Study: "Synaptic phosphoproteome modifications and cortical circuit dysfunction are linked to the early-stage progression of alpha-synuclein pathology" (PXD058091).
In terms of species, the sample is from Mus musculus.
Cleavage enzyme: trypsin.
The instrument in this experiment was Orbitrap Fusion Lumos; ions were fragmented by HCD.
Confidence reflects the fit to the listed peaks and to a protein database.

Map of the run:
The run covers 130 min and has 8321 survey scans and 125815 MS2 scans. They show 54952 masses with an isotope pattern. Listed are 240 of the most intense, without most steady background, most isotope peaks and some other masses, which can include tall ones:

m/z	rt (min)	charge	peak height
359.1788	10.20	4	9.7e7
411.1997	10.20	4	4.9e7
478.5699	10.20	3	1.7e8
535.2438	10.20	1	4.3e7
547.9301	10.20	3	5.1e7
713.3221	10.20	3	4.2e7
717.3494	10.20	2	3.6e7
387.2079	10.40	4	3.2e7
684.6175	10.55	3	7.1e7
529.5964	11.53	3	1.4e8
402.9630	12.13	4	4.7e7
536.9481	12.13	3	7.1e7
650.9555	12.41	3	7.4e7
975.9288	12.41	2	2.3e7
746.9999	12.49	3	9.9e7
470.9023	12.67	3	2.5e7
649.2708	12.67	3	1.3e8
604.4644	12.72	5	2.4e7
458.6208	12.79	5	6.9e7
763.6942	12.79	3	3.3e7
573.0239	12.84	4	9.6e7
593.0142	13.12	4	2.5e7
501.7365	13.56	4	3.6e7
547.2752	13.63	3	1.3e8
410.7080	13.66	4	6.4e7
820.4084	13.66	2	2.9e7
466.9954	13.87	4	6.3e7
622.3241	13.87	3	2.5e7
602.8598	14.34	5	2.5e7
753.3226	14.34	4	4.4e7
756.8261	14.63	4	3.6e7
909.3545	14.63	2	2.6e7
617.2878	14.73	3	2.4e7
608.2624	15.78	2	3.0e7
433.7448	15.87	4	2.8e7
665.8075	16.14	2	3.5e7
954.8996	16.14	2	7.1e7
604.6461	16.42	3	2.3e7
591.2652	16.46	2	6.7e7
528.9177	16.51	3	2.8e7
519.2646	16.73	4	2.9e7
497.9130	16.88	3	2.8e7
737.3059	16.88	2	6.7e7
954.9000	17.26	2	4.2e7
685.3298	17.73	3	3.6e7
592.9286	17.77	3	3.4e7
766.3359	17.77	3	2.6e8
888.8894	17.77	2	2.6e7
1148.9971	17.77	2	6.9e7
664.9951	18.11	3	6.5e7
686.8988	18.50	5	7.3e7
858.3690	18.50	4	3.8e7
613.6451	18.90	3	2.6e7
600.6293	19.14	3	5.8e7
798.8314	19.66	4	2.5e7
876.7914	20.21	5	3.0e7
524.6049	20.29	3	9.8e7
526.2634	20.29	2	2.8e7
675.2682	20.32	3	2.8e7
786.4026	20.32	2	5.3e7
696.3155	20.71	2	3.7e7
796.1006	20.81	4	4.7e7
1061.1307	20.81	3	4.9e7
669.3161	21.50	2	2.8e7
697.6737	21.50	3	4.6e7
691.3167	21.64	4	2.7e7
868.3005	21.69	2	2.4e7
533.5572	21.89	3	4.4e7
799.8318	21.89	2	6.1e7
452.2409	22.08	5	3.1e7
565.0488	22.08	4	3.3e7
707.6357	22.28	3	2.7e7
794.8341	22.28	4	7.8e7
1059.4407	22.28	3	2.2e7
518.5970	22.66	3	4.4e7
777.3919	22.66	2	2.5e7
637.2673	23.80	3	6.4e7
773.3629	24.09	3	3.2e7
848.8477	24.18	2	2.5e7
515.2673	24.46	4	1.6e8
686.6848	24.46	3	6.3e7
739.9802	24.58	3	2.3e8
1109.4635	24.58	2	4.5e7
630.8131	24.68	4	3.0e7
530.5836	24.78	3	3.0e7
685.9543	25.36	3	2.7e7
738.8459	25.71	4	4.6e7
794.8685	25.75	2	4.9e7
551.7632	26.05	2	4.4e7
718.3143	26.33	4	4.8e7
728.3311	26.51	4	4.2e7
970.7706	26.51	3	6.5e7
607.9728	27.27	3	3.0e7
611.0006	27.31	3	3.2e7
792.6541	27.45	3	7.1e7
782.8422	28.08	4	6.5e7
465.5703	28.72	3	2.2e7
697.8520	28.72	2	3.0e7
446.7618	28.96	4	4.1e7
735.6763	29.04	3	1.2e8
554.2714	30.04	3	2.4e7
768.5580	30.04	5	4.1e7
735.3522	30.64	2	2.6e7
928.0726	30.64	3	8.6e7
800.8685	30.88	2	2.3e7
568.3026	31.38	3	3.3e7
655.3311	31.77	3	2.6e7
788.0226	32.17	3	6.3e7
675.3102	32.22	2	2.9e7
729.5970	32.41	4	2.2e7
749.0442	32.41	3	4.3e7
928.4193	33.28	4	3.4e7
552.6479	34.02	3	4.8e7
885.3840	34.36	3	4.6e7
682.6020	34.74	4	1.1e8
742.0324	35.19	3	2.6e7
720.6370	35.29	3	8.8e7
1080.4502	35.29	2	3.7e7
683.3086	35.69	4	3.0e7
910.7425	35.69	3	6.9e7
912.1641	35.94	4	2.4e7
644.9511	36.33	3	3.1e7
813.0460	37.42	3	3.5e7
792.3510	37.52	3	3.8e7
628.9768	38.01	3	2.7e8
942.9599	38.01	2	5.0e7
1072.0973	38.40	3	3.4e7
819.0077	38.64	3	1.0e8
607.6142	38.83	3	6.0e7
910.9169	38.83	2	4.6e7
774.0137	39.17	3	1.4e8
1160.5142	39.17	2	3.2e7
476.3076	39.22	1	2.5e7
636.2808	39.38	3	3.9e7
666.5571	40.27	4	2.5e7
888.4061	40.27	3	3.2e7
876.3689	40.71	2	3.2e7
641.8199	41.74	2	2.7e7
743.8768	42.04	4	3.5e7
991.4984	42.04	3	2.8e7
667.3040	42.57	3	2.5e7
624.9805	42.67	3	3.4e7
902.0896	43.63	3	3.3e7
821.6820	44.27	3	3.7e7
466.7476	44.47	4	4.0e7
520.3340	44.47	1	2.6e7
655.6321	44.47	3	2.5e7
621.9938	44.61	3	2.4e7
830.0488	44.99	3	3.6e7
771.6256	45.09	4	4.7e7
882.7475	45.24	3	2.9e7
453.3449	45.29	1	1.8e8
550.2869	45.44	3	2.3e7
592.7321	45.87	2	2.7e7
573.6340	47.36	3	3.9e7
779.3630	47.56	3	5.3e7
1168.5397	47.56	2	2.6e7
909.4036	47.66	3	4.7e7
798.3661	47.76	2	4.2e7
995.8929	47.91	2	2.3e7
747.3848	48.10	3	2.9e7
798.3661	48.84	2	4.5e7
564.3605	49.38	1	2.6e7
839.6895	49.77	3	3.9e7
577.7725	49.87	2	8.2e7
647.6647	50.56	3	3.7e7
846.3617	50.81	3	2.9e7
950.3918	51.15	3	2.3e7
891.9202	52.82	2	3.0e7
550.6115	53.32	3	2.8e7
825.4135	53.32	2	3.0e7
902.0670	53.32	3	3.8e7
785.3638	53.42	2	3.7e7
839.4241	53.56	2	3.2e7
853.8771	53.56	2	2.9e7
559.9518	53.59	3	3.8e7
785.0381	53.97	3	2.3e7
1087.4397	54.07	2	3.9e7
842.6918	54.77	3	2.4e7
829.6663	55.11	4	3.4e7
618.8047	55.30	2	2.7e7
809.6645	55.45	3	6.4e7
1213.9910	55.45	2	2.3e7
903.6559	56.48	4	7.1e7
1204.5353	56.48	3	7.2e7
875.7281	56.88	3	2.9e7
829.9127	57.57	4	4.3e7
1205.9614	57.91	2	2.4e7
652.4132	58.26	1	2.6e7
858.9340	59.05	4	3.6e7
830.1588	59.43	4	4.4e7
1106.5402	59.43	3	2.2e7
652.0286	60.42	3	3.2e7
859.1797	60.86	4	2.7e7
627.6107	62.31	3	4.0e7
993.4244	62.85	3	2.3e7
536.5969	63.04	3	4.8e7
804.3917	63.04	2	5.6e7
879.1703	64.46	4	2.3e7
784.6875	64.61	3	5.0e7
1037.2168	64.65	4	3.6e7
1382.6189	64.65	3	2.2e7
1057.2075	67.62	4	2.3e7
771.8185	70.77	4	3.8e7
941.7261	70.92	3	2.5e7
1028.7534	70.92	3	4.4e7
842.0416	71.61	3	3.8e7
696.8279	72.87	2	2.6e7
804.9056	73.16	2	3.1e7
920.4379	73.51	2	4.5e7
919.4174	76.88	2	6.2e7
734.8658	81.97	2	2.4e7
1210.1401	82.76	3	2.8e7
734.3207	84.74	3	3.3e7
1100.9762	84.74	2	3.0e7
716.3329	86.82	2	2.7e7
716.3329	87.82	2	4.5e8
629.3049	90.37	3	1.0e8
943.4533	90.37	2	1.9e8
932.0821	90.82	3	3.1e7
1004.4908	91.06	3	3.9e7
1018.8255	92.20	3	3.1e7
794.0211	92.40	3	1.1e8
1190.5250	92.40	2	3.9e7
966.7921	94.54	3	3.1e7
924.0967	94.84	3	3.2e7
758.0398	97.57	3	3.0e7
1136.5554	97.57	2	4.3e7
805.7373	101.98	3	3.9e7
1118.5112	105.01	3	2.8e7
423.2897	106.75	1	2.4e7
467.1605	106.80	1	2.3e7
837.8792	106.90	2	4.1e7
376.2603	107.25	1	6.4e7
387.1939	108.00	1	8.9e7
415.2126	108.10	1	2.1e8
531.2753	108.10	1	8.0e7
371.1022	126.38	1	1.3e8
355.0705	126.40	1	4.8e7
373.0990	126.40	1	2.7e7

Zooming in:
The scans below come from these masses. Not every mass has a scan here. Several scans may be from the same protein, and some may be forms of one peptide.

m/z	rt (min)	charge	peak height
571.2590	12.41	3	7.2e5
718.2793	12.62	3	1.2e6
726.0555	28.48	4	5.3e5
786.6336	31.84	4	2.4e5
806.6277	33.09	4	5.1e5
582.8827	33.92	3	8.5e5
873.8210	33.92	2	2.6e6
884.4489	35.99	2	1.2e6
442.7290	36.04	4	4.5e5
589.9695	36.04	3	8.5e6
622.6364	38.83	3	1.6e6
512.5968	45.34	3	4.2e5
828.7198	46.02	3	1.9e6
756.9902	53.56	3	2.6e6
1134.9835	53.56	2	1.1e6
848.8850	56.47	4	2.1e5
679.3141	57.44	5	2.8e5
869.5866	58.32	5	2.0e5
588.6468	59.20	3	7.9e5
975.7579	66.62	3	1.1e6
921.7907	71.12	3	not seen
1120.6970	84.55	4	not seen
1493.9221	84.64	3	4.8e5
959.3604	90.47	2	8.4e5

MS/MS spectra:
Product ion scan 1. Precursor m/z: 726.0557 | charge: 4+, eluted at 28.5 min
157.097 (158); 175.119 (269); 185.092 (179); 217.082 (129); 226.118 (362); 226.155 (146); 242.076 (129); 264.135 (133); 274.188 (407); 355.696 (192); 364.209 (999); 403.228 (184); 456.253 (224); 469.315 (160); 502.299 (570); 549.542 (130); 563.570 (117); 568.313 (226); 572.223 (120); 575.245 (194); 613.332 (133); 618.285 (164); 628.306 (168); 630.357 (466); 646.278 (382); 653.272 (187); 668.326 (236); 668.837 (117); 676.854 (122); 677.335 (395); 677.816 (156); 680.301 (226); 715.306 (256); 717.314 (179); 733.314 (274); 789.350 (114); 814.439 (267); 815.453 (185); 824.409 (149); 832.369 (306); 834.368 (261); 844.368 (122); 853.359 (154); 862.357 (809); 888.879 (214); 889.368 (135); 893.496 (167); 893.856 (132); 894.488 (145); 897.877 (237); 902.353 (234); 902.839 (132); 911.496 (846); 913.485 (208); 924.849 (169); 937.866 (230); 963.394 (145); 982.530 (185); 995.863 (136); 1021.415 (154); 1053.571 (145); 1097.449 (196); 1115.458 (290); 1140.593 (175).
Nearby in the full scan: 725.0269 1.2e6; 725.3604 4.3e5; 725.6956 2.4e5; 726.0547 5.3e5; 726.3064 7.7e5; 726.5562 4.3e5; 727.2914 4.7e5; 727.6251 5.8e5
Interpreted peaks: {"int. PS-CO": 157.097, "y1": 175.119, "int. PS": 185.092, "int. ES": 217.082, "int. PQ": 226.118, "y2": 274.188, "y6-NH3^2": 355.696, "y6^2": 364.209, "y3": 403.228, "y8^2": 456.253, "y4": 502.299, "b5": 575.245, "y5-NH3": 613.332, "a6": 618.285, "y5": 630.357, "b6": 646.278, "b7-H2O": 715.306, "b7": 733.314, "y7": 814.439, "b8": 862.357, "y8-H2O": 893.496, "y8": 911.496, "b9": 963.394, "y9": 982.530, "b18^2": 995.863, "y10": 1053.571, "y11": 1140.593}
Candidate: SRDESASETST[Phospho]PS[Phospho]EHSAAPSPQVEVR, probability 35%; or SRDESASETS[Phospho]T[Phospho]PSEHSAAPSPQVEVR, probability 35%; or SRDESASETS[Phospho]TPS[Phospho]EHSAAPSPQVEVR, probability 15%; or SRDESASETST[Phospho]PSEHS[Phospho]AAPSPQVEVR, probability 10%

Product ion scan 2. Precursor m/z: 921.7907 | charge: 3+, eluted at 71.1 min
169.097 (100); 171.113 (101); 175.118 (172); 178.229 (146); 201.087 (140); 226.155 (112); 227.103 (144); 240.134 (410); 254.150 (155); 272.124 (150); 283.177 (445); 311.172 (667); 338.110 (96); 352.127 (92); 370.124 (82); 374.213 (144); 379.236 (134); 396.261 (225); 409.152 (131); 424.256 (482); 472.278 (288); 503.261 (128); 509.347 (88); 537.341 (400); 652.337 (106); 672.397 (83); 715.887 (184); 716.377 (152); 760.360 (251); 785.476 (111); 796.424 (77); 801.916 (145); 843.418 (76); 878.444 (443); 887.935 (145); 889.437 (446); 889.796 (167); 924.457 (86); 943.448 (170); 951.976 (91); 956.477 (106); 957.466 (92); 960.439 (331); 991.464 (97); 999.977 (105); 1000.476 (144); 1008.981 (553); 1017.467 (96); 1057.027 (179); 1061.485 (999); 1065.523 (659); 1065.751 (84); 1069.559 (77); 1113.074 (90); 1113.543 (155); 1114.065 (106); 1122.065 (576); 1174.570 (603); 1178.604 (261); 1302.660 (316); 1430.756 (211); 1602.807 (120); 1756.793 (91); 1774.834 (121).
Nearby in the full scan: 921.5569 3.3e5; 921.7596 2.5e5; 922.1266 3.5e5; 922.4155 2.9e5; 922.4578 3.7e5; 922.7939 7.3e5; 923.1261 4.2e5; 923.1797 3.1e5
Interpreted peaks: {"b2": 171.113, "y1": 175.118, "int. AE": 201.087, "b3-H3PO4": 240.134, "b4-H3PO4": 311.172, "b3": 338.110, "int. IS[Phospho]A": 352.127, "y3": 374.213, "b4": 409.152, "b5-H3PO4": 424.256, "y4": 503.261, "b6-H3PO4": 537.341, "y12^2": 715.887, "y6": 760.360, "y14^2": 801.916, "y16-H2O^2": 878.444, "y8": 960.439, "y18-NH3^2": 999.977, "y18-NH3^2+i": 1000.476, "y9": 1061.485, "y20-NH3^2": 1113.074, "b21-H2O^2": 1122.065, "y10": 1174.570, "y11": 1302.660, "y12": 1430.756, "y14": 1602.807}
Candidate: GIS[Phospho]ALLLNQGNGDKKITAEQEEAQR, probability 90%

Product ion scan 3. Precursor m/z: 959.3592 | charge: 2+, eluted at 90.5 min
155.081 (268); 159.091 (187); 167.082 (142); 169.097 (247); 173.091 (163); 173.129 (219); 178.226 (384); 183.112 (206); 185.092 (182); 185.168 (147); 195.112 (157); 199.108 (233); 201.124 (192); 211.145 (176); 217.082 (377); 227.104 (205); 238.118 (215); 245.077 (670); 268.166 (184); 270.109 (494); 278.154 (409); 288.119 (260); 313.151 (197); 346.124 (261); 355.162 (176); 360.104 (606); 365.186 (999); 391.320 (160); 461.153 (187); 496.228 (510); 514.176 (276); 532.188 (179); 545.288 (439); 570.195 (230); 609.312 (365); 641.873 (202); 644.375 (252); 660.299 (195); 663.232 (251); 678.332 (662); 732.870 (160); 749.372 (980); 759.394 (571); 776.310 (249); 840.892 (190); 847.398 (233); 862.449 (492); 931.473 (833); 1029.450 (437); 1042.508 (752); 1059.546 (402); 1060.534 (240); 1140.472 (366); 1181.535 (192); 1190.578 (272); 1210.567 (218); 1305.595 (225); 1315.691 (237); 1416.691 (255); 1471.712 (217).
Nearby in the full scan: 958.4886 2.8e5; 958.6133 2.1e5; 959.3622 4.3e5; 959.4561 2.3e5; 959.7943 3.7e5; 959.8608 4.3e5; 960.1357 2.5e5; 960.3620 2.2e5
Interpreted peaks: {"b2-H2O": 155.081, "b2": 173.091, "b3-H2O": 270.109, "y2": 278.154, "b3": 288.119, "int. TDE": 346.124, "int. DED": 360.104, "y3": 365.186, "int. TDED": 461.153, "y4": 496.228, "b5-H2O": 514.176, "b5": 532.188, "y5": 609.312, "b6": 663.232, "y6-H3PO4": 678.332, "y7-H3PO4": 749.372, "y6": 776.310, "y8-H3PO4": 862.449, "y9-H3PO4": 1029.450}
Candidate: ATDEDMQS[Phospho]LAS[Phospho]LMSMK, probability 99%

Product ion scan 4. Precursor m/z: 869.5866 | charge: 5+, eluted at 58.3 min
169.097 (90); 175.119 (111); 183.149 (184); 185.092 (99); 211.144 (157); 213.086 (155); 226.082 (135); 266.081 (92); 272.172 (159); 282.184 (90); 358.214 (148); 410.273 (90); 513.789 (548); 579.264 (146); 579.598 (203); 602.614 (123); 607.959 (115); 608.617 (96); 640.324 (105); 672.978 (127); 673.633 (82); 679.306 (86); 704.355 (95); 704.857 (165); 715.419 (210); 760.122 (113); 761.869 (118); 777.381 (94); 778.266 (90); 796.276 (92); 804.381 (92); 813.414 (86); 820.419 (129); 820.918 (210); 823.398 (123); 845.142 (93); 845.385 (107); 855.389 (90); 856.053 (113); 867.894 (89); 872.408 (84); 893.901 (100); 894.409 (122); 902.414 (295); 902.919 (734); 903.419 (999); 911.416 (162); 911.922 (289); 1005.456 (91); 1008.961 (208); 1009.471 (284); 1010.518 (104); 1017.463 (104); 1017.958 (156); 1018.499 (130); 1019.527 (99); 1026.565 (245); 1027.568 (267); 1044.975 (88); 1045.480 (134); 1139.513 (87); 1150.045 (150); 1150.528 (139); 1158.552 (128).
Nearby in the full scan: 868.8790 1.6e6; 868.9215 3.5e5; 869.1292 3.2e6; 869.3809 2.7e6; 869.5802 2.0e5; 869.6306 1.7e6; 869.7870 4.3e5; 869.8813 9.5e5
Interpreted peaks: {"b2": 169.097, "y1": 175.119, "y2": 272.172, "int. PLA": 282.184, "y6^2": 358.214, "y9^2": 513.789, "y12^2": 704.355, "y12^2+i": 704.857, "y6": 715.419, "y13^2": 761.869, "y16-H2O^2": 902.414, "y16-H2O^2+i": 902.919, "y16-H2O^2+2i": 903.419, "y16^2": 911.416, "y16^2+i": 911.922, "y18^2": 1017.463, "y18^2+i": 1017.958, "y9": 1026.565, "y9+i": 1027.568, "b11": 1045.480}
Candidate: APSDDGSLKSSS[Phospho]PTS[Phospho]HWKPLAPDPSDDEHDPVDSISRPR isolated at M+1, probability 25%; or APSDDGSLKSSS[Phospho]PT[Phospho]SHWKPLAPDPSDDEHDPVDSISRPR isolated at M+1, probability 15%; or APSDDGSLKS[Phospho]SS[Phospho]PTSHWKPLAPDPSDDEHDPVDSISRPR isolated at M+1, probability 5%; or APSDDGSLKSS[Phospho]S[Phospho]PTSHWKPLAPDPSDDEHDPVDSISRPR isolated at M+1, probability 5%

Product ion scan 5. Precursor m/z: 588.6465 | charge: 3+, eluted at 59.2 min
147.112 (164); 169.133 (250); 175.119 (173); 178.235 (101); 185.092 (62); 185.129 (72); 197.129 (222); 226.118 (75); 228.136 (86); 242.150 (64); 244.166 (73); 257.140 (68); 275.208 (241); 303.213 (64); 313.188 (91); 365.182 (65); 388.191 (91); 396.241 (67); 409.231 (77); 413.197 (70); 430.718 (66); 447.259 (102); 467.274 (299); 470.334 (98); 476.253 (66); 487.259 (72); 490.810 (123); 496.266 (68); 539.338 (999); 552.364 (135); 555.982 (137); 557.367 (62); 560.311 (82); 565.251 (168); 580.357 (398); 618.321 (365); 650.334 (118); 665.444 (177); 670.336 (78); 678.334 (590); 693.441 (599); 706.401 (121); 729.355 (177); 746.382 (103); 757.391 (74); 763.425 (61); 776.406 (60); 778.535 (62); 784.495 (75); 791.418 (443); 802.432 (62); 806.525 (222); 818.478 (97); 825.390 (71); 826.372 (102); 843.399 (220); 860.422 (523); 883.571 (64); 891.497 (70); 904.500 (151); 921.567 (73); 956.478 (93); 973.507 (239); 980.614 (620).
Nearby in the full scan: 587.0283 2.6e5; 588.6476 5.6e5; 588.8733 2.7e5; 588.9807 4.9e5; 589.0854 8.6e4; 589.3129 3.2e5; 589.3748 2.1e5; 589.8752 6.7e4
Interpreted peaks: {"y1": 147.112, "int. AL": 185.129, "int. LN": 228.136, "y2": 275.208, "y7-NH3^2": 365.182, "y8^2": 430.718, "y4": 447.259, "b5-H3PO4": 467.274, "y9^2": 487.259, "precursor-H3PO4^3": 555.982, "b5": 565.251, "b6-H3PO4": 580.357, "y6": 618.321, "b12-H2O^2": 650.334, "b6": 678.334, "b7-H3PO4": 693.441, "y7-NH3": 729.355, "y7": 746.382, "a7": 763.425, "b7": 791.418, "b8-H3PO4": 806.525, "y8-NH3": 843.399, "y8": 860.422, "b8": 904.500, "y9-NH3": 956.478, "y9": 973.507}
Candidate: RGIS[Phospho]ALLLNQGNGDKK, probability 99%

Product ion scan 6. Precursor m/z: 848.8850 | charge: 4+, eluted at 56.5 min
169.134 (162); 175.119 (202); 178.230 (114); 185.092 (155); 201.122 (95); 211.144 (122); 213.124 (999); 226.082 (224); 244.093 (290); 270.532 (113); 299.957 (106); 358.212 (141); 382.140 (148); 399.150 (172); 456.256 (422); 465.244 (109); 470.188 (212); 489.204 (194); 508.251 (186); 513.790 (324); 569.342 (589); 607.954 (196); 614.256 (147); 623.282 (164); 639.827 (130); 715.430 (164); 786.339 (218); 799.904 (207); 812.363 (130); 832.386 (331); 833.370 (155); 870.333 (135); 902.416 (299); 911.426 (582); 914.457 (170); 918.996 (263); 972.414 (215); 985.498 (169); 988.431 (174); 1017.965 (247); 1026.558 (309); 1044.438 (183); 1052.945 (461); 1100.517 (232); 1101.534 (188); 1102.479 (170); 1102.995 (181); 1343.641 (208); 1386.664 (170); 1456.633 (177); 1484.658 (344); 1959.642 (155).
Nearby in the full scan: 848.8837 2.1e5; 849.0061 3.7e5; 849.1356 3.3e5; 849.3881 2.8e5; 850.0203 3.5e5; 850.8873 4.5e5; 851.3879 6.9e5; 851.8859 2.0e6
Interpreted peaks: {"y1": 175.119, "b3-H3PO4": 244.093, "y6^2": 358.212, "y8-H2O^2": 456.256, "y13^3": 508.251, "y9^2": 513.790, "y16^3": 607.954, "y11^2": 639.827, "y6": 715.430, "b14^2": 786.339, "y16-H2O^2": 902.416, "y16^2": 911.426, "y9": 1026.558, "y20-H2O^2": 1100.517, "y29^3": 1102.479, "b13": 1456.633}
Candidate: SSS[Phospho]PTSHWKPLAPDPSDDEHDPVDSISRPR, probability 50%; or SS[Phospho]SPTSHWKPLAPDPSDDEHDPVDSISRPR, probability 15%; or S[Phospho]SSPTSHWKPLAPDPSDDEHDPVDSISRPR, probability 15%; or SSSPTS[Phospho]HWKPLAPDPSDDEHDPVDSISRPR, probability 5%

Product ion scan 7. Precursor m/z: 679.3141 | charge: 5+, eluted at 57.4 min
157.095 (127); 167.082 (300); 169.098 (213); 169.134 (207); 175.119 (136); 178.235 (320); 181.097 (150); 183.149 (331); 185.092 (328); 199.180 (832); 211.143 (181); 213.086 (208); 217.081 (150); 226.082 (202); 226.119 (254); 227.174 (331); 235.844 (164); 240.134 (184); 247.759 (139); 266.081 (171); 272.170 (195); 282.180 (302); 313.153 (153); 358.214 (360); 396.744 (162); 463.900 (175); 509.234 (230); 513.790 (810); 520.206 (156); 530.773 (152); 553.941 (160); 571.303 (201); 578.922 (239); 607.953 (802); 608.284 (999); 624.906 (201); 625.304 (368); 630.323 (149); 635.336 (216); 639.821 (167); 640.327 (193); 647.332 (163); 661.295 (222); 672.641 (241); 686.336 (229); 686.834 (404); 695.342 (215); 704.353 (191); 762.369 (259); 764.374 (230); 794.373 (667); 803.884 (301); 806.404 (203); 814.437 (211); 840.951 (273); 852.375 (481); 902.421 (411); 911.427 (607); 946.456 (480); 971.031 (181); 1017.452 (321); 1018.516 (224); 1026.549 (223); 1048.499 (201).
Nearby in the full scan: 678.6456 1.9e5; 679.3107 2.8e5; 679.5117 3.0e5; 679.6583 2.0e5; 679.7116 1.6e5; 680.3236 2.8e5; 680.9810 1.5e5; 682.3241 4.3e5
Interpreted peaks: {"y1": 175.119, "y2": 272.170, "int. PLA": 282.180, "y6^2": 358.214, "y9^2": 513.790, "y10^2": 571.303, "y16^3": 607.953, "y16^3+i": 608.284, "y11^2": 639.821, "y11^2+i": 640.327, "y12-H2O^2": 695.342, "y12^2": 704.353, "b8-H3PO4": 852.375, "y16-H2O^2": 902.421, "y16^2": 911.427, "y18^2": 1017.452, "y9": 1026.549}
Candidate: SSS[Phospho]PTSHWKPLAPDPSDDEHDPVDSISRPR, probability 40%; or S[Phospho]SSPTSHWKPLAPDPSDDEHDPVDSISRPR, probability 15%; or SS[Phospho]SPTSHWKPLAPDPSDDEHDPVDSISRPR, probability 15%; or SSSPTS[Phospho]HWKPLAPDPSDDEHDPVDSISRPR, probability 10%

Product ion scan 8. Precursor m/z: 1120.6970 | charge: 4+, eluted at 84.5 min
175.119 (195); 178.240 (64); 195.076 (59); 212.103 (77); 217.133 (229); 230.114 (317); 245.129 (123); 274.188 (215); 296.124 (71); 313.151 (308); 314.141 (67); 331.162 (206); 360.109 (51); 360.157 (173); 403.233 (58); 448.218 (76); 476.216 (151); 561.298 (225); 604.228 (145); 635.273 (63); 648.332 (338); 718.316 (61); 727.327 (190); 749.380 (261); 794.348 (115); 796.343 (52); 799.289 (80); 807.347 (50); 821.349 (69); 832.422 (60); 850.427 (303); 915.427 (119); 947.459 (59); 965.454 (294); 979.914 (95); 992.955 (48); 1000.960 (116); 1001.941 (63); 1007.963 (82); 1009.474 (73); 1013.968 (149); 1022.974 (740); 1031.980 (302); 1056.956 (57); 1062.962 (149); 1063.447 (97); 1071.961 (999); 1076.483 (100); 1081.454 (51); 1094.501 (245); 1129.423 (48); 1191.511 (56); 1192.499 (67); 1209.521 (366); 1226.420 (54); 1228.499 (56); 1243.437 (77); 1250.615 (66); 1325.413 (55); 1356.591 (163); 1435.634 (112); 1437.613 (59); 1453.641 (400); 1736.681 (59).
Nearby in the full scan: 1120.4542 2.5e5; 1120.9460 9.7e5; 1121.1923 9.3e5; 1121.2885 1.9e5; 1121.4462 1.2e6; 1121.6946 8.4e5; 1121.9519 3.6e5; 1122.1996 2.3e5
Interpreted peaks: {"y1": 175.119, "b2-H2O": 212.103, "int. PF-CO": 217.133, "b2": 230.114, "int. PF": 245.129, "y2": 274.188, "b3-H2O": 313.151, "b3": 331.162, "int. PFD": 360.157, "y3": 403.233, "b4-H2O": 476.216, "y5": 561.298, "int. PFDED": 604.228, "y6": 648.332, "y13-H2O^2": 718.316, "y13^2": 727.327, "y7": 749.380, "b7": 807.347, "y8-H2O": 832.422, "y8": 850.427, "y9": 965.454, "y10-H2O": 1076.483, "y10": 1094.501, "y11-H2O": 1191.511, "y11-NH3": 1192.499, "y11": 1209.521, "y12": 1356.591, "y13-H2O": 1435.634, "y27^2": 1437.613, "y13": 1453.641, "b15-H3PO4": 1736.681}
Candidate: TQTYPTDWS[Phospho]DDESNNPFSSTDANGDSNPFDEDTTSGTEVR, probability 40%; or TQTYPTDWSDDES[Phospho]NNPFSSTDANGDSNPFDEDTTSGTEVR, probability 30%; or TQTYPTDWSDDESNNPFSS[Phospho]TDANGDSNPFDEDTTSGTEVR, probability 5%; or TQTYPTDWSDDESNNPFS[Phospho]STDANGDSNPFDEDTTSGTEVR, probability 5%

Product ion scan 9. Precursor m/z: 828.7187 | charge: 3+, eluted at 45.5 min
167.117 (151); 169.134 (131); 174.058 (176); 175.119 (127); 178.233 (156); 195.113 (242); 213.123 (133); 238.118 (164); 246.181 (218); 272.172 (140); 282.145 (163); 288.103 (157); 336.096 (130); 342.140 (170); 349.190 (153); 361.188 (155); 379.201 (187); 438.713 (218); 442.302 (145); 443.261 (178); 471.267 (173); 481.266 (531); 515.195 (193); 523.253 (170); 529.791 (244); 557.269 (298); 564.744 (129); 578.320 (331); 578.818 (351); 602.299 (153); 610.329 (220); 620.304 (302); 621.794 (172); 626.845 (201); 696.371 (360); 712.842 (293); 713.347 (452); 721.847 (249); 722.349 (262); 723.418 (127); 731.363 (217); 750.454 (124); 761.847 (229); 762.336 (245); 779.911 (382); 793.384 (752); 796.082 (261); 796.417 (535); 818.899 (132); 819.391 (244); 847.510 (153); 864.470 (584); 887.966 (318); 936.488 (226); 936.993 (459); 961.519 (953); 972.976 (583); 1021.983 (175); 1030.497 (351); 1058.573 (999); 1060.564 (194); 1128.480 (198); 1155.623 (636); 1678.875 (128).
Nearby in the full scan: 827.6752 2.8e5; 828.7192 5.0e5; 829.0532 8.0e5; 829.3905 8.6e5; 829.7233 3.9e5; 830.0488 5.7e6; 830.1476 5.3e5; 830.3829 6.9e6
Interpreted peaks: {"b1": 174.058, "y1": 175.119, "int. PPS": 282.145, "b2": 288.103, "int. GT[Phospho]P": 336.096, "int. GPPP": 349.190, "int. PPPS": 379.201, "y4": 471.267, "y9^2": 481.266, "b5-H3PO4": 515.195, "int. PPSPSG": 523.253, "y10^2": 529.791, "y11^2": 578.320, "y11^2+i": 578.818, "y12^2": 626.845, "y6": 696.371, "y8": 864.470, "y18^2": 887.966, "y19^2": 936.488, "y19^2+i": 936.993, "y9": 961.519, "y10": 1058.573, "y11": 1155.623}
Candidate: [Acetyl]-MNSGT[Phospho]PPPSPSGPPPPPAPQPQAR, probability 75%; or [Acetyl]-MNS[Phospho]GTPPPSPSGPPPPPAPQPQAR, probability 20%

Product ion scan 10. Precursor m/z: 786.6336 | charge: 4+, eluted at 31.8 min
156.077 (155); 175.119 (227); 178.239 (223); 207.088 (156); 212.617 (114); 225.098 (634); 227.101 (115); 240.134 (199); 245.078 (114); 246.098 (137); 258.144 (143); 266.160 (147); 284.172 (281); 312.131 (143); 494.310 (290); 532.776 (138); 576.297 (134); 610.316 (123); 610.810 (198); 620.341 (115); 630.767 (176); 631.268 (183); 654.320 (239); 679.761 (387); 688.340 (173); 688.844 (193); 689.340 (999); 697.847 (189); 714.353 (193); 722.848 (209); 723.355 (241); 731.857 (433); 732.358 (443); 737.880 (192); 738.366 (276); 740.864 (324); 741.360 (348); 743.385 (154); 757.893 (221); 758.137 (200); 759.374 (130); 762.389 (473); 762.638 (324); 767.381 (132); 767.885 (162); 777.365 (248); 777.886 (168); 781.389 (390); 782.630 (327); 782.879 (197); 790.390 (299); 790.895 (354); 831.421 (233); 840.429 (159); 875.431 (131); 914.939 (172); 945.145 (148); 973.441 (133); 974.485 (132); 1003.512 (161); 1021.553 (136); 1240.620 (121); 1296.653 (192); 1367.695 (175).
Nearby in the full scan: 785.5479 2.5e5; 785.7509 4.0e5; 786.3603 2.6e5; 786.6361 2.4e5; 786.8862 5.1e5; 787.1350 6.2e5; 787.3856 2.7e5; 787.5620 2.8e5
Interpreted peaks: {"b2-H2O": 207.088, "b2": 225.098, "int. VAS-H2O": 240.134, "int. VAS": 258.144, "y2-H2O": 266.160, "y2": 284.172, "b3": 312.131, "y4": 494.310, "b13^2": 610.316, "y6-H3PO4": 620.341, "b15-H2O^2": 688.340, "b15-NH3^2": 688.844, "b16-H2O^2": 731.857, "b16-NH3^2": 732.358, "b16^2": 740.864, "b16^2+i": 741.360, "b17-H2O^2": 781.389, "y15^2": 782.879, "b17^2": 790.390, "b17^2+i": 790.895, "b18-NH3^2": 831.421, "y10-H3PO4": 1021.553, "y13-H3PO4": 1296.653, "y14-H3PO4": 1367.695}
Candidate: HSSPVGRPSVGSASSSVVASTSGSKEGS[Phospho]PLHK, probability 80%

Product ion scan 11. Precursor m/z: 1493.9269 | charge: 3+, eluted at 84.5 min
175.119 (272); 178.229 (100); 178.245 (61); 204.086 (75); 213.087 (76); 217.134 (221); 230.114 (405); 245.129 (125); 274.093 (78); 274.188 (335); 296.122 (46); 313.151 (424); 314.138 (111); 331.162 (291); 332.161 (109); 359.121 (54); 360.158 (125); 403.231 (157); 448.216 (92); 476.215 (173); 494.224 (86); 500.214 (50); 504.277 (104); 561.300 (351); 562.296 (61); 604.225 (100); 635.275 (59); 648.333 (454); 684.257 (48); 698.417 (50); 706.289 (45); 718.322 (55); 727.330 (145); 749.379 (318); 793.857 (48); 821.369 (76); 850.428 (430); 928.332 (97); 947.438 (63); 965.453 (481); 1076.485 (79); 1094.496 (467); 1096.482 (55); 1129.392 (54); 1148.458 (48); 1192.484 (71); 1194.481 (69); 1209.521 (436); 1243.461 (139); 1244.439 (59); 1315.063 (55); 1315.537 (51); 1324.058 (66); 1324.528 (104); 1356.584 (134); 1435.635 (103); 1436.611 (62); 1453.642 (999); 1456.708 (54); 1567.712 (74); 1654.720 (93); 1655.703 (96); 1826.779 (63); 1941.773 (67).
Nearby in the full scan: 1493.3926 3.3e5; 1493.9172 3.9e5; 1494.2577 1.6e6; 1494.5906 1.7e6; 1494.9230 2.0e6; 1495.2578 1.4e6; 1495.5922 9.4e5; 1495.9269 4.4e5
Interpreted peaks: {"y1": 175.119, "b2-NH3": 213.087, "int. PF-CO": 217.134, "b2": 230.114, "int. PF": 245.129, "y2": 274.188, "b3-H2O": 313.151, "b3-NH3": 314.138, "b3": 331.162, "int. PFS": 332.161, "int. PFD": 360.158, "y3": 403.231, "b4-H2O": 476.215, "b4": 494.224, "int. PTDW": 500.214, "y4": 504.277, "y5": 561.300, "int. PFDED": 604.225, "y6": 648.333, "y13-H2O^2": 718.322, "y13^2": 727.330, "y7": 749.379, "y8": 850.428, "y9-H2O": 947.438, "y9": 965.453, "y10-H2O": 1076.485, "y10": 1094.496, "y11": 1209.521, "y12": 1356.584, "y13-H2O": 1435.635, "y13-NH3": 1436.611, "y13": 1453.642, "y15": 1654.720, "y17": 1826.779}
Candidate: TQTYPTDWS[Phospho]DDESNNPFSSTDANGDSNPFDEDTTSGTEVR, probability 40%; or TQTYPT[Phospho]DWSDDESNNPFSSTDANGDSNPFDEDTTSGTEVR, probability 25%; or TQTYPTDWSDDES[Phospho]NNPFSSTDANGDSNPFDEDTTSGTEVR, probability 10%; or TQTYPTDWSDDESNNPFSS[Phospho]TDANGDSNPFDEDTTSGTEVR, probability 5%

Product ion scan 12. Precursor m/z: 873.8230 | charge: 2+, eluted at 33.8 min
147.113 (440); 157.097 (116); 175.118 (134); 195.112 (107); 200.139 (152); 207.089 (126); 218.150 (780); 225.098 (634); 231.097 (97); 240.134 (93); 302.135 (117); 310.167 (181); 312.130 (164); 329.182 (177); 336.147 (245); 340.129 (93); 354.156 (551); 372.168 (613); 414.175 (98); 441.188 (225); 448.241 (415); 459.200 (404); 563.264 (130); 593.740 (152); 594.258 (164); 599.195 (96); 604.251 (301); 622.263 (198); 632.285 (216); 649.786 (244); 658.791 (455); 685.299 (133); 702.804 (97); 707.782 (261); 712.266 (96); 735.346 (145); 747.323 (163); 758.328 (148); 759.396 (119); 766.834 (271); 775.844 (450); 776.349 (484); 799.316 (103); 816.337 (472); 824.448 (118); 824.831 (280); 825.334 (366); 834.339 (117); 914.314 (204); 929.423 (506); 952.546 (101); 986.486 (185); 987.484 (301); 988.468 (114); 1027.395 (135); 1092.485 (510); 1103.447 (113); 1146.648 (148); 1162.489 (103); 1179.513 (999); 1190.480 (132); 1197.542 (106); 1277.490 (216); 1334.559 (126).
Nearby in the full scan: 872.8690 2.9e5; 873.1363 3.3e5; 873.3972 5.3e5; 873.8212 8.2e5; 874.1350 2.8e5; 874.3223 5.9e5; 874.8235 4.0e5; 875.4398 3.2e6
Interpreted peaks: {"y1": 147.113, "y2-H2O": 200.139, "y2": 218.150, "int. TEA": 302.135, "int. SHS": 312.130, "y3-H2O": 329.182, "b3-H2O": 354.156, "b3": 372.168, "b4-H2O": 441.188, "y4": 448.241, "b4": 459.200, "y5": 563.264, "b5-H2O": 604.251, "b5": 622.263, "y6-H3PO4": 632.285, "y12-H3PO4^2": 707.782, "b6": 735.346, "y7-H3PO4": 747.323, "precursor-H3PO4^2": 824.831, "precursor-H3PO4^2+i": 825.334, "y8-H3PO4": 914.314, "y9-H3PO4": 1027.395, "y11-H3PO4": 1277.490}
Candidate: FSHSYLS[Phospho]DS[Phospho]DTEAK, probability 99%

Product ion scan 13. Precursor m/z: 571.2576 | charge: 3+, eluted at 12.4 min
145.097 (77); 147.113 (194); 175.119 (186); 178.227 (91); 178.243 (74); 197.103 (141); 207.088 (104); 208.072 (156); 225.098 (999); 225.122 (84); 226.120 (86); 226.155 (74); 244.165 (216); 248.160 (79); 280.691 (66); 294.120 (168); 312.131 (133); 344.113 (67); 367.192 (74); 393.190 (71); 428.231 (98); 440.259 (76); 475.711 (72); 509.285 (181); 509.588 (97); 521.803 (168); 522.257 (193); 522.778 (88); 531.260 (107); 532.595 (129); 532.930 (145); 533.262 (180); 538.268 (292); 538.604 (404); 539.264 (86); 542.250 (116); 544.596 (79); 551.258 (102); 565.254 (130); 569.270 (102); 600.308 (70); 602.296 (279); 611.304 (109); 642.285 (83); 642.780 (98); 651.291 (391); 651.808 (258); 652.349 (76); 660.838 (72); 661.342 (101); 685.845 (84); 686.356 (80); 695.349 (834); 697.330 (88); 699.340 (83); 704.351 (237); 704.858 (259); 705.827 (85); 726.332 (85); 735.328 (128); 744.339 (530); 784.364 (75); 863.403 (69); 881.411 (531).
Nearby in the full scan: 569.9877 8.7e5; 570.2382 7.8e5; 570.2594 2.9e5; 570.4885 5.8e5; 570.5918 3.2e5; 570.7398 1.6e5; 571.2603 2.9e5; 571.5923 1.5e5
Interpreted peaks: {"y1": 175.119, "a2": 197.103, "b2-H2O": 207.088, "b2": 225.098, "b3-H2O": 294.120, "b3": 312.131, "b7-H3PO4^2": 367.192, "b4-H2O": 393.190, "precursor-H3PO4^3": 538.604, "y14^3": 542.250, "y5-H2O": 551.258, "precursor-H2O^3": 565.254, "y5": 569.270, "y11-H3PO4^2": 602.296, "y11-H2O^2": 642.285, "y11-NH3^2": 642.780, "y11^2": 651.291, "y13-H3PO4^2": 695.349, "y6": 697.330, "y13-H2O^2": 735.328, "y13^2": 744.339, "y7": 784.364, "y8-H2O": 863.403, "y8": 881.411}
Candidate: SHSVPRS[Phospho]PSQGSYSR, probability 95%

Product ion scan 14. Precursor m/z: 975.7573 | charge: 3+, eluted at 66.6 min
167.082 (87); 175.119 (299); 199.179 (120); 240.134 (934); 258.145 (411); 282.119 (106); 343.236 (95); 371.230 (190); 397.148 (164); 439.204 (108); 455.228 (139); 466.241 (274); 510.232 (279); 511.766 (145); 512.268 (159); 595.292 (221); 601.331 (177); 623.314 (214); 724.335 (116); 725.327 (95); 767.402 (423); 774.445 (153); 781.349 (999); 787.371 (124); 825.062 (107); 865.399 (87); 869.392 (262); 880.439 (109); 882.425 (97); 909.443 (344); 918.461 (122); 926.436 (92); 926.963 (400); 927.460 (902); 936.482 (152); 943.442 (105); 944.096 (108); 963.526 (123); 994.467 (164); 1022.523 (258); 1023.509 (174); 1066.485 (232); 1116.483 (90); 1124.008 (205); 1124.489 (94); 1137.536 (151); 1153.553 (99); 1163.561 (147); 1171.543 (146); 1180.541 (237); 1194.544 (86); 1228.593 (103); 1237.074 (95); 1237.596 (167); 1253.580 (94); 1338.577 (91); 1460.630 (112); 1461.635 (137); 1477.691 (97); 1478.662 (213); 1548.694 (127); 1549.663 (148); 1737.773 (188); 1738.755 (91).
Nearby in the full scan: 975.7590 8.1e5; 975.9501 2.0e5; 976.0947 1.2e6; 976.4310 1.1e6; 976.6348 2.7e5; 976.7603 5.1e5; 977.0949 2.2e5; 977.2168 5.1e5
Interpreted peaks: {"y1": 175.119, "b3-H2O": 240.134, "b3": 258.145, "int. SGH": 282.119, "a4": 343.236, "b4": 371.230, "int. DSGH": 397.148, "y8^2": 455.228, "y4": 466.241, "y9^2": 511.766, "y9^2+i": 512.268, "y5": 595.292, "y6": 724.335, "y7": 781.349, "b9": 880.439, "y8": 909.443, "y9": 1022.523, "y10": 1137.536}
Candidate: GSIILDSGHLS[Phospho]TAS[Phospho]SSDDLKGEEGSFR, probability 10%; or GSIILDSGHLSTAS[Phospho]S[Phospho]SDDLKGEEGSFR, probability 10%; or GSIILDSGHLS[Phospho]TASS[Phospho]SDDLKGEEGSFR, probability 10%; or GSIILDSGHLSTASS[Phospho]S[Phospho]DDLKGEEGSFR, probability 5%

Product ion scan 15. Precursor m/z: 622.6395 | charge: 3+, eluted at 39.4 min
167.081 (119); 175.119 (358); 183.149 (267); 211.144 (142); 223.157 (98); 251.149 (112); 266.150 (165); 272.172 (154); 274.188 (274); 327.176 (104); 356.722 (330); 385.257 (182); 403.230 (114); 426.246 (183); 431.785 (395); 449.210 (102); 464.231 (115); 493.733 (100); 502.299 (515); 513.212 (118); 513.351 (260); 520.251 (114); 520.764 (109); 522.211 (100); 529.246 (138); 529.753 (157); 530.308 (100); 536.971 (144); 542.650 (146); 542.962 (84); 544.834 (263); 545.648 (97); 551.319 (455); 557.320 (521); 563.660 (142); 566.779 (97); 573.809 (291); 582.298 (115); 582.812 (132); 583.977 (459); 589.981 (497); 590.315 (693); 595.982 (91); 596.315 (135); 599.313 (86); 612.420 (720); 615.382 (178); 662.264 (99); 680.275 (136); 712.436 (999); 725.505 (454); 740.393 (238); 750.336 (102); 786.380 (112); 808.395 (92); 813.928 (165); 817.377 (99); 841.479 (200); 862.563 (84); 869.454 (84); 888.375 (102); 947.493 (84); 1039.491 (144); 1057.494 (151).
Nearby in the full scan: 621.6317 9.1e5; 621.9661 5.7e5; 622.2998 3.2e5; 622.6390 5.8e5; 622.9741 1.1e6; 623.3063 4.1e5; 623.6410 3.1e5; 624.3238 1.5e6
Interpreted peaks: {"y1": 175.119, "b3-H3PO4": 327.176, "y3": 385.257, "b4-H3PO4": 426.246, "y7^2": 431.785, "y4": 513.351, "y9^2": 544.834, "precursor-H3PO4^3": 589.981, "precursor-H3PO4^3+i": 590.315, "y5": 612.420, "b6-H3PO4": 680.275, "y6": 725.505, "y7": 862.563}
Candidate: RTS[Phospho]VSS[Phospho]PEHLVKPLR, probability 40%; or RT[Phospho]SVSS[Phospho]PEHLVKPLR, probability 20%; or RTS[Phospho]VS[Phospho]SPEHLVKPLR, probability 15%; or RTSVS[Phospho]S[Phospho]PEHLVKPLR, probability 15%

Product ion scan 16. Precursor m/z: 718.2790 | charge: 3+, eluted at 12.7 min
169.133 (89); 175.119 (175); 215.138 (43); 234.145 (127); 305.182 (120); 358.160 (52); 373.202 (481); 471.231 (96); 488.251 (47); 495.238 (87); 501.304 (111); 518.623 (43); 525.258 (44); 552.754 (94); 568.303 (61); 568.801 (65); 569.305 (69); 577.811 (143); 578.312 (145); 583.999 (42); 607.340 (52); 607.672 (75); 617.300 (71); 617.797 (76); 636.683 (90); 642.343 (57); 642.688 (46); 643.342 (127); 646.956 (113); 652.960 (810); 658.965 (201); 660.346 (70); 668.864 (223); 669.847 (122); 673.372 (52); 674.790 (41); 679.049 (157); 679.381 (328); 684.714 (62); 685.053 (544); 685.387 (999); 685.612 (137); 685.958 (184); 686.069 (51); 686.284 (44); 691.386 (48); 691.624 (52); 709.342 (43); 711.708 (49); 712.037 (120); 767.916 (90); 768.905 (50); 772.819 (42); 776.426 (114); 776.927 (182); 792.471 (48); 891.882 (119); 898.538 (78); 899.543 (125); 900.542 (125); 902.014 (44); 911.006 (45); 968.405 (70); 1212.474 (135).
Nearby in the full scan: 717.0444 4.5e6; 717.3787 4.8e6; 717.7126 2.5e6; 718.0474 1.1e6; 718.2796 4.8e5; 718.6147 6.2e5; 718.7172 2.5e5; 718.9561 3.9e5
Interpreted peaks: {"y1": 175.119, "y6^2": 373.202, "y4-NH3": 471.231, "y4": 488.251, "y8^2": 495.238, "y9^2": 552.754, "y11^2": 674.790, "precursor-H3PO4^3": 685.612}
Candidate: AS[Phospho]VRGSS[Phospho]EDDEDTRTPDR, probability 35%; or ASVRGS[Phospho]S[Phospho]EDDEDTRTPDR, probability 30%; or AS[Phospho]VRGS[Phospho]SEDDEDTRTPDR, probability 25%

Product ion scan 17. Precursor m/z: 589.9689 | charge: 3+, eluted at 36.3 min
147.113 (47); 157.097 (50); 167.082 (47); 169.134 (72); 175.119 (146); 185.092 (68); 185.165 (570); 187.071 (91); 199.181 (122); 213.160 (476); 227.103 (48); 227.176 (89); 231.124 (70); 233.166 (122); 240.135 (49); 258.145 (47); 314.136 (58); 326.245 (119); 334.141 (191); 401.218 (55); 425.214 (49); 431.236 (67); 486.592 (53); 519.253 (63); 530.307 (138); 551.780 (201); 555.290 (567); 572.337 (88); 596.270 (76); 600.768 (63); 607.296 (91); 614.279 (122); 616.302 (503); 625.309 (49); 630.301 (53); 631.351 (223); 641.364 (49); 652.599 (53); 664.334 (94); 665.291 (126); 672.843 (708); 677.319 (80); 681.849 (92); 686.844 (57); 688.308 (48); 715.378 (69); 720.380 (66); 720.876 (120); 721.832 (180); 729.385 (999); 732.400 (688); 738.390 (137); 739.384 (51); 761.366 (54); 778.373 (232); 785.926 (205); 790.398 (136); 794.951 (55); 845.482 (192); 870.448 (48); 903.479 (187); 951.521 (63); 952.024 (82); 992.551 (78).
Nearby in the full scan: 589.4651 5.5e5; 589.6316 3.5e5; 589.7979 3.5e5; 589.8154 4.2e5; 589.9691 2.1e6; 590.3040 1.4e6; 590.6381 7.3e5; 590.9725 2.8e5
Interpreted peaks: {"y1": 175.119, "a2": 185.165, "int. LL-CO": 199.181, "b2": 213.160, "int. PE": 227.103, "int. LL": 227.176, "b3": 326.245, "y3": 401.218, "y13^3": 519.253, "y10-H3PO4^2": 551.780, "y5": 555.290, "y10^2": 600.768, "y11-H3PO4^2": 616.302, "y11^2": 665.291, "y12-H3PO4^2": 672.843, "y12^2": 721.832, "y13-H3PO4^2": 729.385, "y7-H3PO4": 761.366, "y13^2": 778.373, "y14-H3PO4^2": 785.926}
Candidate: VLLLEANRHS[Phospho]PGPER, probability 99%

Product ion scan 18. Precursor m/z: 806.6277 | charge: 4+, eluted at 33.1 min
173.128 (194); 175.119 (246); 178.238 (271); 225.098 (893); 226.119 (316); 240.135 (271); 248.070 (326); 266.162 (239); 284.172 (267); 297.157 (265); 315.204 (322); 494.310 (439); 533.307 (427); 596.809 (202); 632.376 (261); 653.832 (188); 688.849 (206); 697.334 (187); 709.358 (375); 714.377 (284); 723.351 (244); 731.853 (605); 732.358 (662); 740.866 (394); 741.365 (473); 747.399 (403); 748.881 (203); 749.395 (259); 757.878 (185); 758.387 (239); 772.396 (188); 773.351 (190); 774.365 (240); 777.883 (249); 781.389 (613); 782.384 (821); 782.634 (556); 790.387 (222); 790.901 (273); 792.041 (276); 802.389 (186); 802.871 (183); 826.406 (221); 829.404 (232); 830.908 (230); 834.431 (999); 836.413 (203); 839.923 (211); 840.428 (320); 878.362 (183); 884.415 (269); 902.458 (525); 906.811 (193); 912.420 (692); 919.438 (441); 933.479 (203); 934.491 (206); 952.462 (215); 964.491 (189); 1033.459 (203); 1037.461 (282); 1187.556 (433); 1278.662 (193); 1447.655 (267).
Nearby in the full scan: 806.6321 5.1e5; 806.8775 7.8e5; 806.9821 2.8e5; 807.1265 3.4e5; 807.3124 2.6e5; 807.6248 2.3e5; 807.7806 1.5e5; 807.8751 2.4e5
Interpreted peaks: {"b2": 225.098, "y2-H2O": 266.162, "y2": 284.172, "y4": 494.310, "b14^2": 653.832, "b15^2": 697.334, "b16-H2O^2": 731.853, "b16-NH3^2": 732.358, "b16^2": 740.866, "b16^2+i": 741.365, "y7-H3PO4": 749.395, "b17-H2O^2": 781.389, "b17^2": 790.387, "b18-H2O^2": 830.908, "b18^2": 839.923, "b18^2+i": 840.428, "y14-H3PO4": 1447.655}
Candidate: HSSPVGRPSVGSASSSVVASTS[Phospho]GSKEGS[Phospho]PLHK, probability 20%; or HSSPVGRPSVGSASSSVVAS[Phospho]TSGSKEGS[Phospho]PLHK, probability 20%; or HSSPVGRPSVGSASSSVVASTSGS[Phospho]KEGS[Phospho]PLHK, probability 20%; or HSSPVGRPSVGSASSSVVAST[Phospho]SGSKEGS[Phospho]PLHK, probability 15%

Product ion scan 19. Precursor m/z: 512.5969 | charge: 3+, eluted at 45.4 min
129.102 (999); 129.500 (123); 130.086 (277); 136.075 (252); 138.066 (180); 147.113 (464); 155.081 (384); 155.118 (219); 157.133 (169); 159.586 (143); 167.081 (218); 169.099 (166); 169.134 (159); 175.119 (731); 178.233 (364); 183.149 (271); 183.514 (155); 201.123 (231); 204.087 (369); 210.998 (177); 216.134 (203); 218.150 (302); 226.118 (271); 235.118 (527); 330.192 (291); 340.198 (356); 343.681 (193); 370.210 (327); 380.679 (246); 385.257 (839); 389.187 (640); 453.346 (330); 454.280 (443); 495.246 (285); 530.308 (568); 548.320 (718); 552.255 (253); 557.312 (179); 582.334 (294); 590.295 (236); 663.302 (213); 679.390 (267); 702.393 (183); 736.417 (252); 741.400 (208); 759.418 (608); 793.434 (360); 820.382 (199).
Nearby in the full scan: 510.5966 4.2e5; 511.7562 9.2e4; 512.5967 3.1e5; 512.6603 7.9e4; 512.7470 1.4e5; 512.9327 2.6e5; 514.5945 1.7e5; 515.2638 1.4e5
Interpreted peaks: {"int. PG": 155.081, "y1": 175.119, "int. LS": 201.123, "int. PQ": 226.118, "b2": 235.118, "b3-H2O": 330.192, "y6-H3PO4^2": 340.198, "y6-NH3^2": 380.679, "y3": 385.257, "y6^2": 389.187, "y4-H3PO4": 454.280, "b5-H2O": 530.308, "b5": 548.320, "y4": 552.255, "y5-H3PO4": 582.334, "y6-H3PO4": 679.390, "b7": 702.393, "y7-H3PO4": 736.417, "b8-H2O": 741.400, "b8": 759.418, "y8-H3PO4": 793.434}
Candidate: HPLLSPGGPQS[Phospho]PLR, probability 99%

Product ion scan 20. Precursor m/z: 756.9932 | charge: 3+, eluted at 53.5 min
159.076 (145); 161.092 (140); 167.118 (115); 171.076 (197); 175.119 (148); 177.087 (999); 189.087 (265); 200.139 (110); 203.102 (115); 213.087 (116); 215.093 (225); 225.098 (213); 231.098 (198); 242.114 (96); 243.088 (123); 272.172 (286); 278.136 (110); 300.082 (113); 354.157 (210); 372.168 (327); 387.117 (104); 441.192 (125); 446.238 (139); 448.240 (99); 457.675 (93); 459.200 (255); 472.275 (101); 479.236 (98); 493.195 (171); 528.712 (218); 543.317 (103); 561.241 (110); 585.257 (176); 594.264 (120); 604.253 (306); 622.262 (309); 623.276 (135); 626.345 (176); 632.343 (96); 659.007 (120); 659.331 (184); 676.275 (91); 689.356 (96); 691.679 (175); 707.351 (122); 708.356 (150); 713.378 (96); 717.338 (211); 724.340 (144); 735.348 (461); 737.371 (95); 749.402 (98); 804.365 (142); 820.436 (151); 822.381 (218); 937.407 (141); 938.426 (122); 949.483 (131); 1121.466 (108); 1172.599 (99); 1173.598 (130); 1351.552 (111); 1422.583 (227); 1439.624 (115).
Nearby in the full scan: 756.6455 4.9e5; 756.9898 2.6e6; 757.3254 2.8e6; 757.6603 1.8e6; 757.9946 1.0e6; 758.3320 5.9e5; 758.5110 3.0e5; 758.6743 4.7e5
Relative to scan 12, the neutral mass is about 522.33 Da heavier. The peaks in common include that scan's b3, b4, b5 and b6.
Interpreted peaks: {"y2-H2O": 159.076, "int. TS-CO": 161.092, "int. TS-H2O": 171.076, "y2": 177.087, "int. TS": 189.087, "int. AK": 200.139, "int. TE-CO": 203.102, "int. TE-H2O": 213.087, "int. SH": 225.098, "int. TE": 231.098, "y3": 278.136, "b3-H2O": 354.157, "b3": 372.168, "b4-H2O": 441.192, "b4": 459.200, "int. KLTE": 472.275, "b5-H2O": 604.253, "b5": 622.262, "b12-H3PO4^2": 676.275, "a6": 707.351, "b6-H2O": 717.338, "precursor-H3PO4^3": 724.340, "b6": 735.348, "y7": 749.402, "b7-H2O": 804.365, "y8": 820.436, "b7": 822.381, "b8": 937.407, "y9": 949.483, "b10-H3PO4": 1121.466, "b12-H3PO4": 1351.552, "b13-H3PO4": 1422.583}
Candidate: FSHSYLSDS[Phospho]DTEAKLTETSA, probability 85%; or FSHSYLSDSDT[Phospho]EAKLTETSA, probability 15%

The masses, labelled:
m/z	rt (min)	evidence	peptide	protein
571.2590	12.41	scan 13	SHSVPRS[Phospho]PSQGSYSR	Plekha6
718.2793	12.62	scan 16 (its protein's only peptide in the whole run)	AS[Phospho]VRGSS[Phospho]EDDEDTRTPDR (site uncertain)	Lemd2 (rests on one peptide)
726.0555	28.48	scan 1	SRDESASETST[Phospho]PS[Phospho]EHSAAPSPQVEVR (site uncertain)	Myo18a
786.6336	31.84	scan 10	HSSPVGRPSVGSASSSVVASTSGSKEGS[Phospho]PLHK (uncertain)	Clip2, if the peptide is right
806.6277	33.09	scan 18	HSSPVGRPSVGSASSSVVASTS[Phospho]GSKEGS[Phospho]PLHK (only a guess)	Clip2, if the peptide is right
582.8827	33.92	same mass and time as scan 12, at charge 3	FSHSYLS[Phospho]DS[Phospho]DTEAK	Myo18a
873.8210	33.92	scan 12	FSHSYLS[Phospho]DS[Phospho]DTEAK	Myo18a
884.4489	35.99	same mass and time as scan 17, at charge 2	VLLLEANRHS[Phospho]PGPER	Clip2
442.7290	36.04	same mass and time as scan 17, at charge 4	VLLLEANRHS[Phospho]PGPER	Clip2
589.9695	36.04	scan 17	VLLLEANRHS[Phospho]PGPER	Clip2
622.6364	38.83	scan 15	RTS[Phospho]VSS[Phospho]PEHLVKPLR (site uncertain)	Dennd1a
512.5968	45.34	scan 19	HPLLSPGGPQS[Phospho]PLR	Camsap3
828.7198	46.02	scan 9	[Acetyl]-MNSGT[Phospho]PPPSPSGPPPPPAPQPQAR (site uncertain)	Wfs1
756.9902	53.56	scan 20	FSHSYLSDS[Phospho]DTEAKLTETSA (site uncertain)	Myo18a
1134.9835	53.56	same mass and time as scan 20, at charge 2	FSHSYLSDS[Phospho]DTEAKLTETSA (site uncertain)	Myo18a
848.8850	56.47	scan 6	SSS[Phospho]PTSHWKPLAPDPSDDEHDPVDSISRPR (site uncertain)	Myo18a
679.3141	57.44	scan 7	SSS[Phospho]PTSHWKPLAPDPSDDEHDPVDSISRPR (only a guess)	Myo18a, if the peptide is right
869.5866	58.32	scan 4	APSDDGSLKSSS[Phospho]PTS[Phospho]HWKPLAPDPSDDEHDPVDSISRPR isolated at M+1 (only a guess)	Myo18a, if the peptide is right
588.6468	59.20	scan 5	RGIS[Phospho]ALLLNQGNGDKK	Slc8a2
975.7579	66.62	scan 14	GSIILDSGHLS[Phospho]TAS[Phospho]SSDDLKGEEGSFR (only a guess)	Myo18a, if the peptide is right
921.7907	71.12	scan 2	GIS[Phospho]ALLLNQGNGDKKITAEQEEAQR	Slc8a2
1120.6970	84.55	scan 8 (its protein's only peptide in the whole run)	TQTYPTDWS[Phospho]DDESNNPFSSTDANGDSNPFDEDTTSGTEVR (only a guess)	Pacsin2, if the peptide is right (rests on one peptide)
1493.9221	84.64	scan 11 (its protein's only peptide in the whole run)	TQTYPTDWS[Phospho]DDESNNPFSSTDANGDSNPFDEDTTSGTEVR (only a guess)	Pacsin2, if the peptide is right (rests on one peptide)
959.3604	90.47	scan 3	ATDEDMQS[Phospho]LAS[Phospho]LMSMK	Ehbp1

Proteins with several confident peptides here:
- Scans 1, 6, 12 and 20: 4 peptides of Unconventional myosin-XVIIIa (Myo18a, Q9JMH9). These scans cover residues 145-170 and 2001-2050 of its 2050 residues. Scans 4, 7 and 14 may belong here too.
- Scans 2 and 5: 2 peptides of Sodium/calcium exchanger 2 (Slc8a2, Q8K596). These scans cover residues 619-644 of its 921 residues.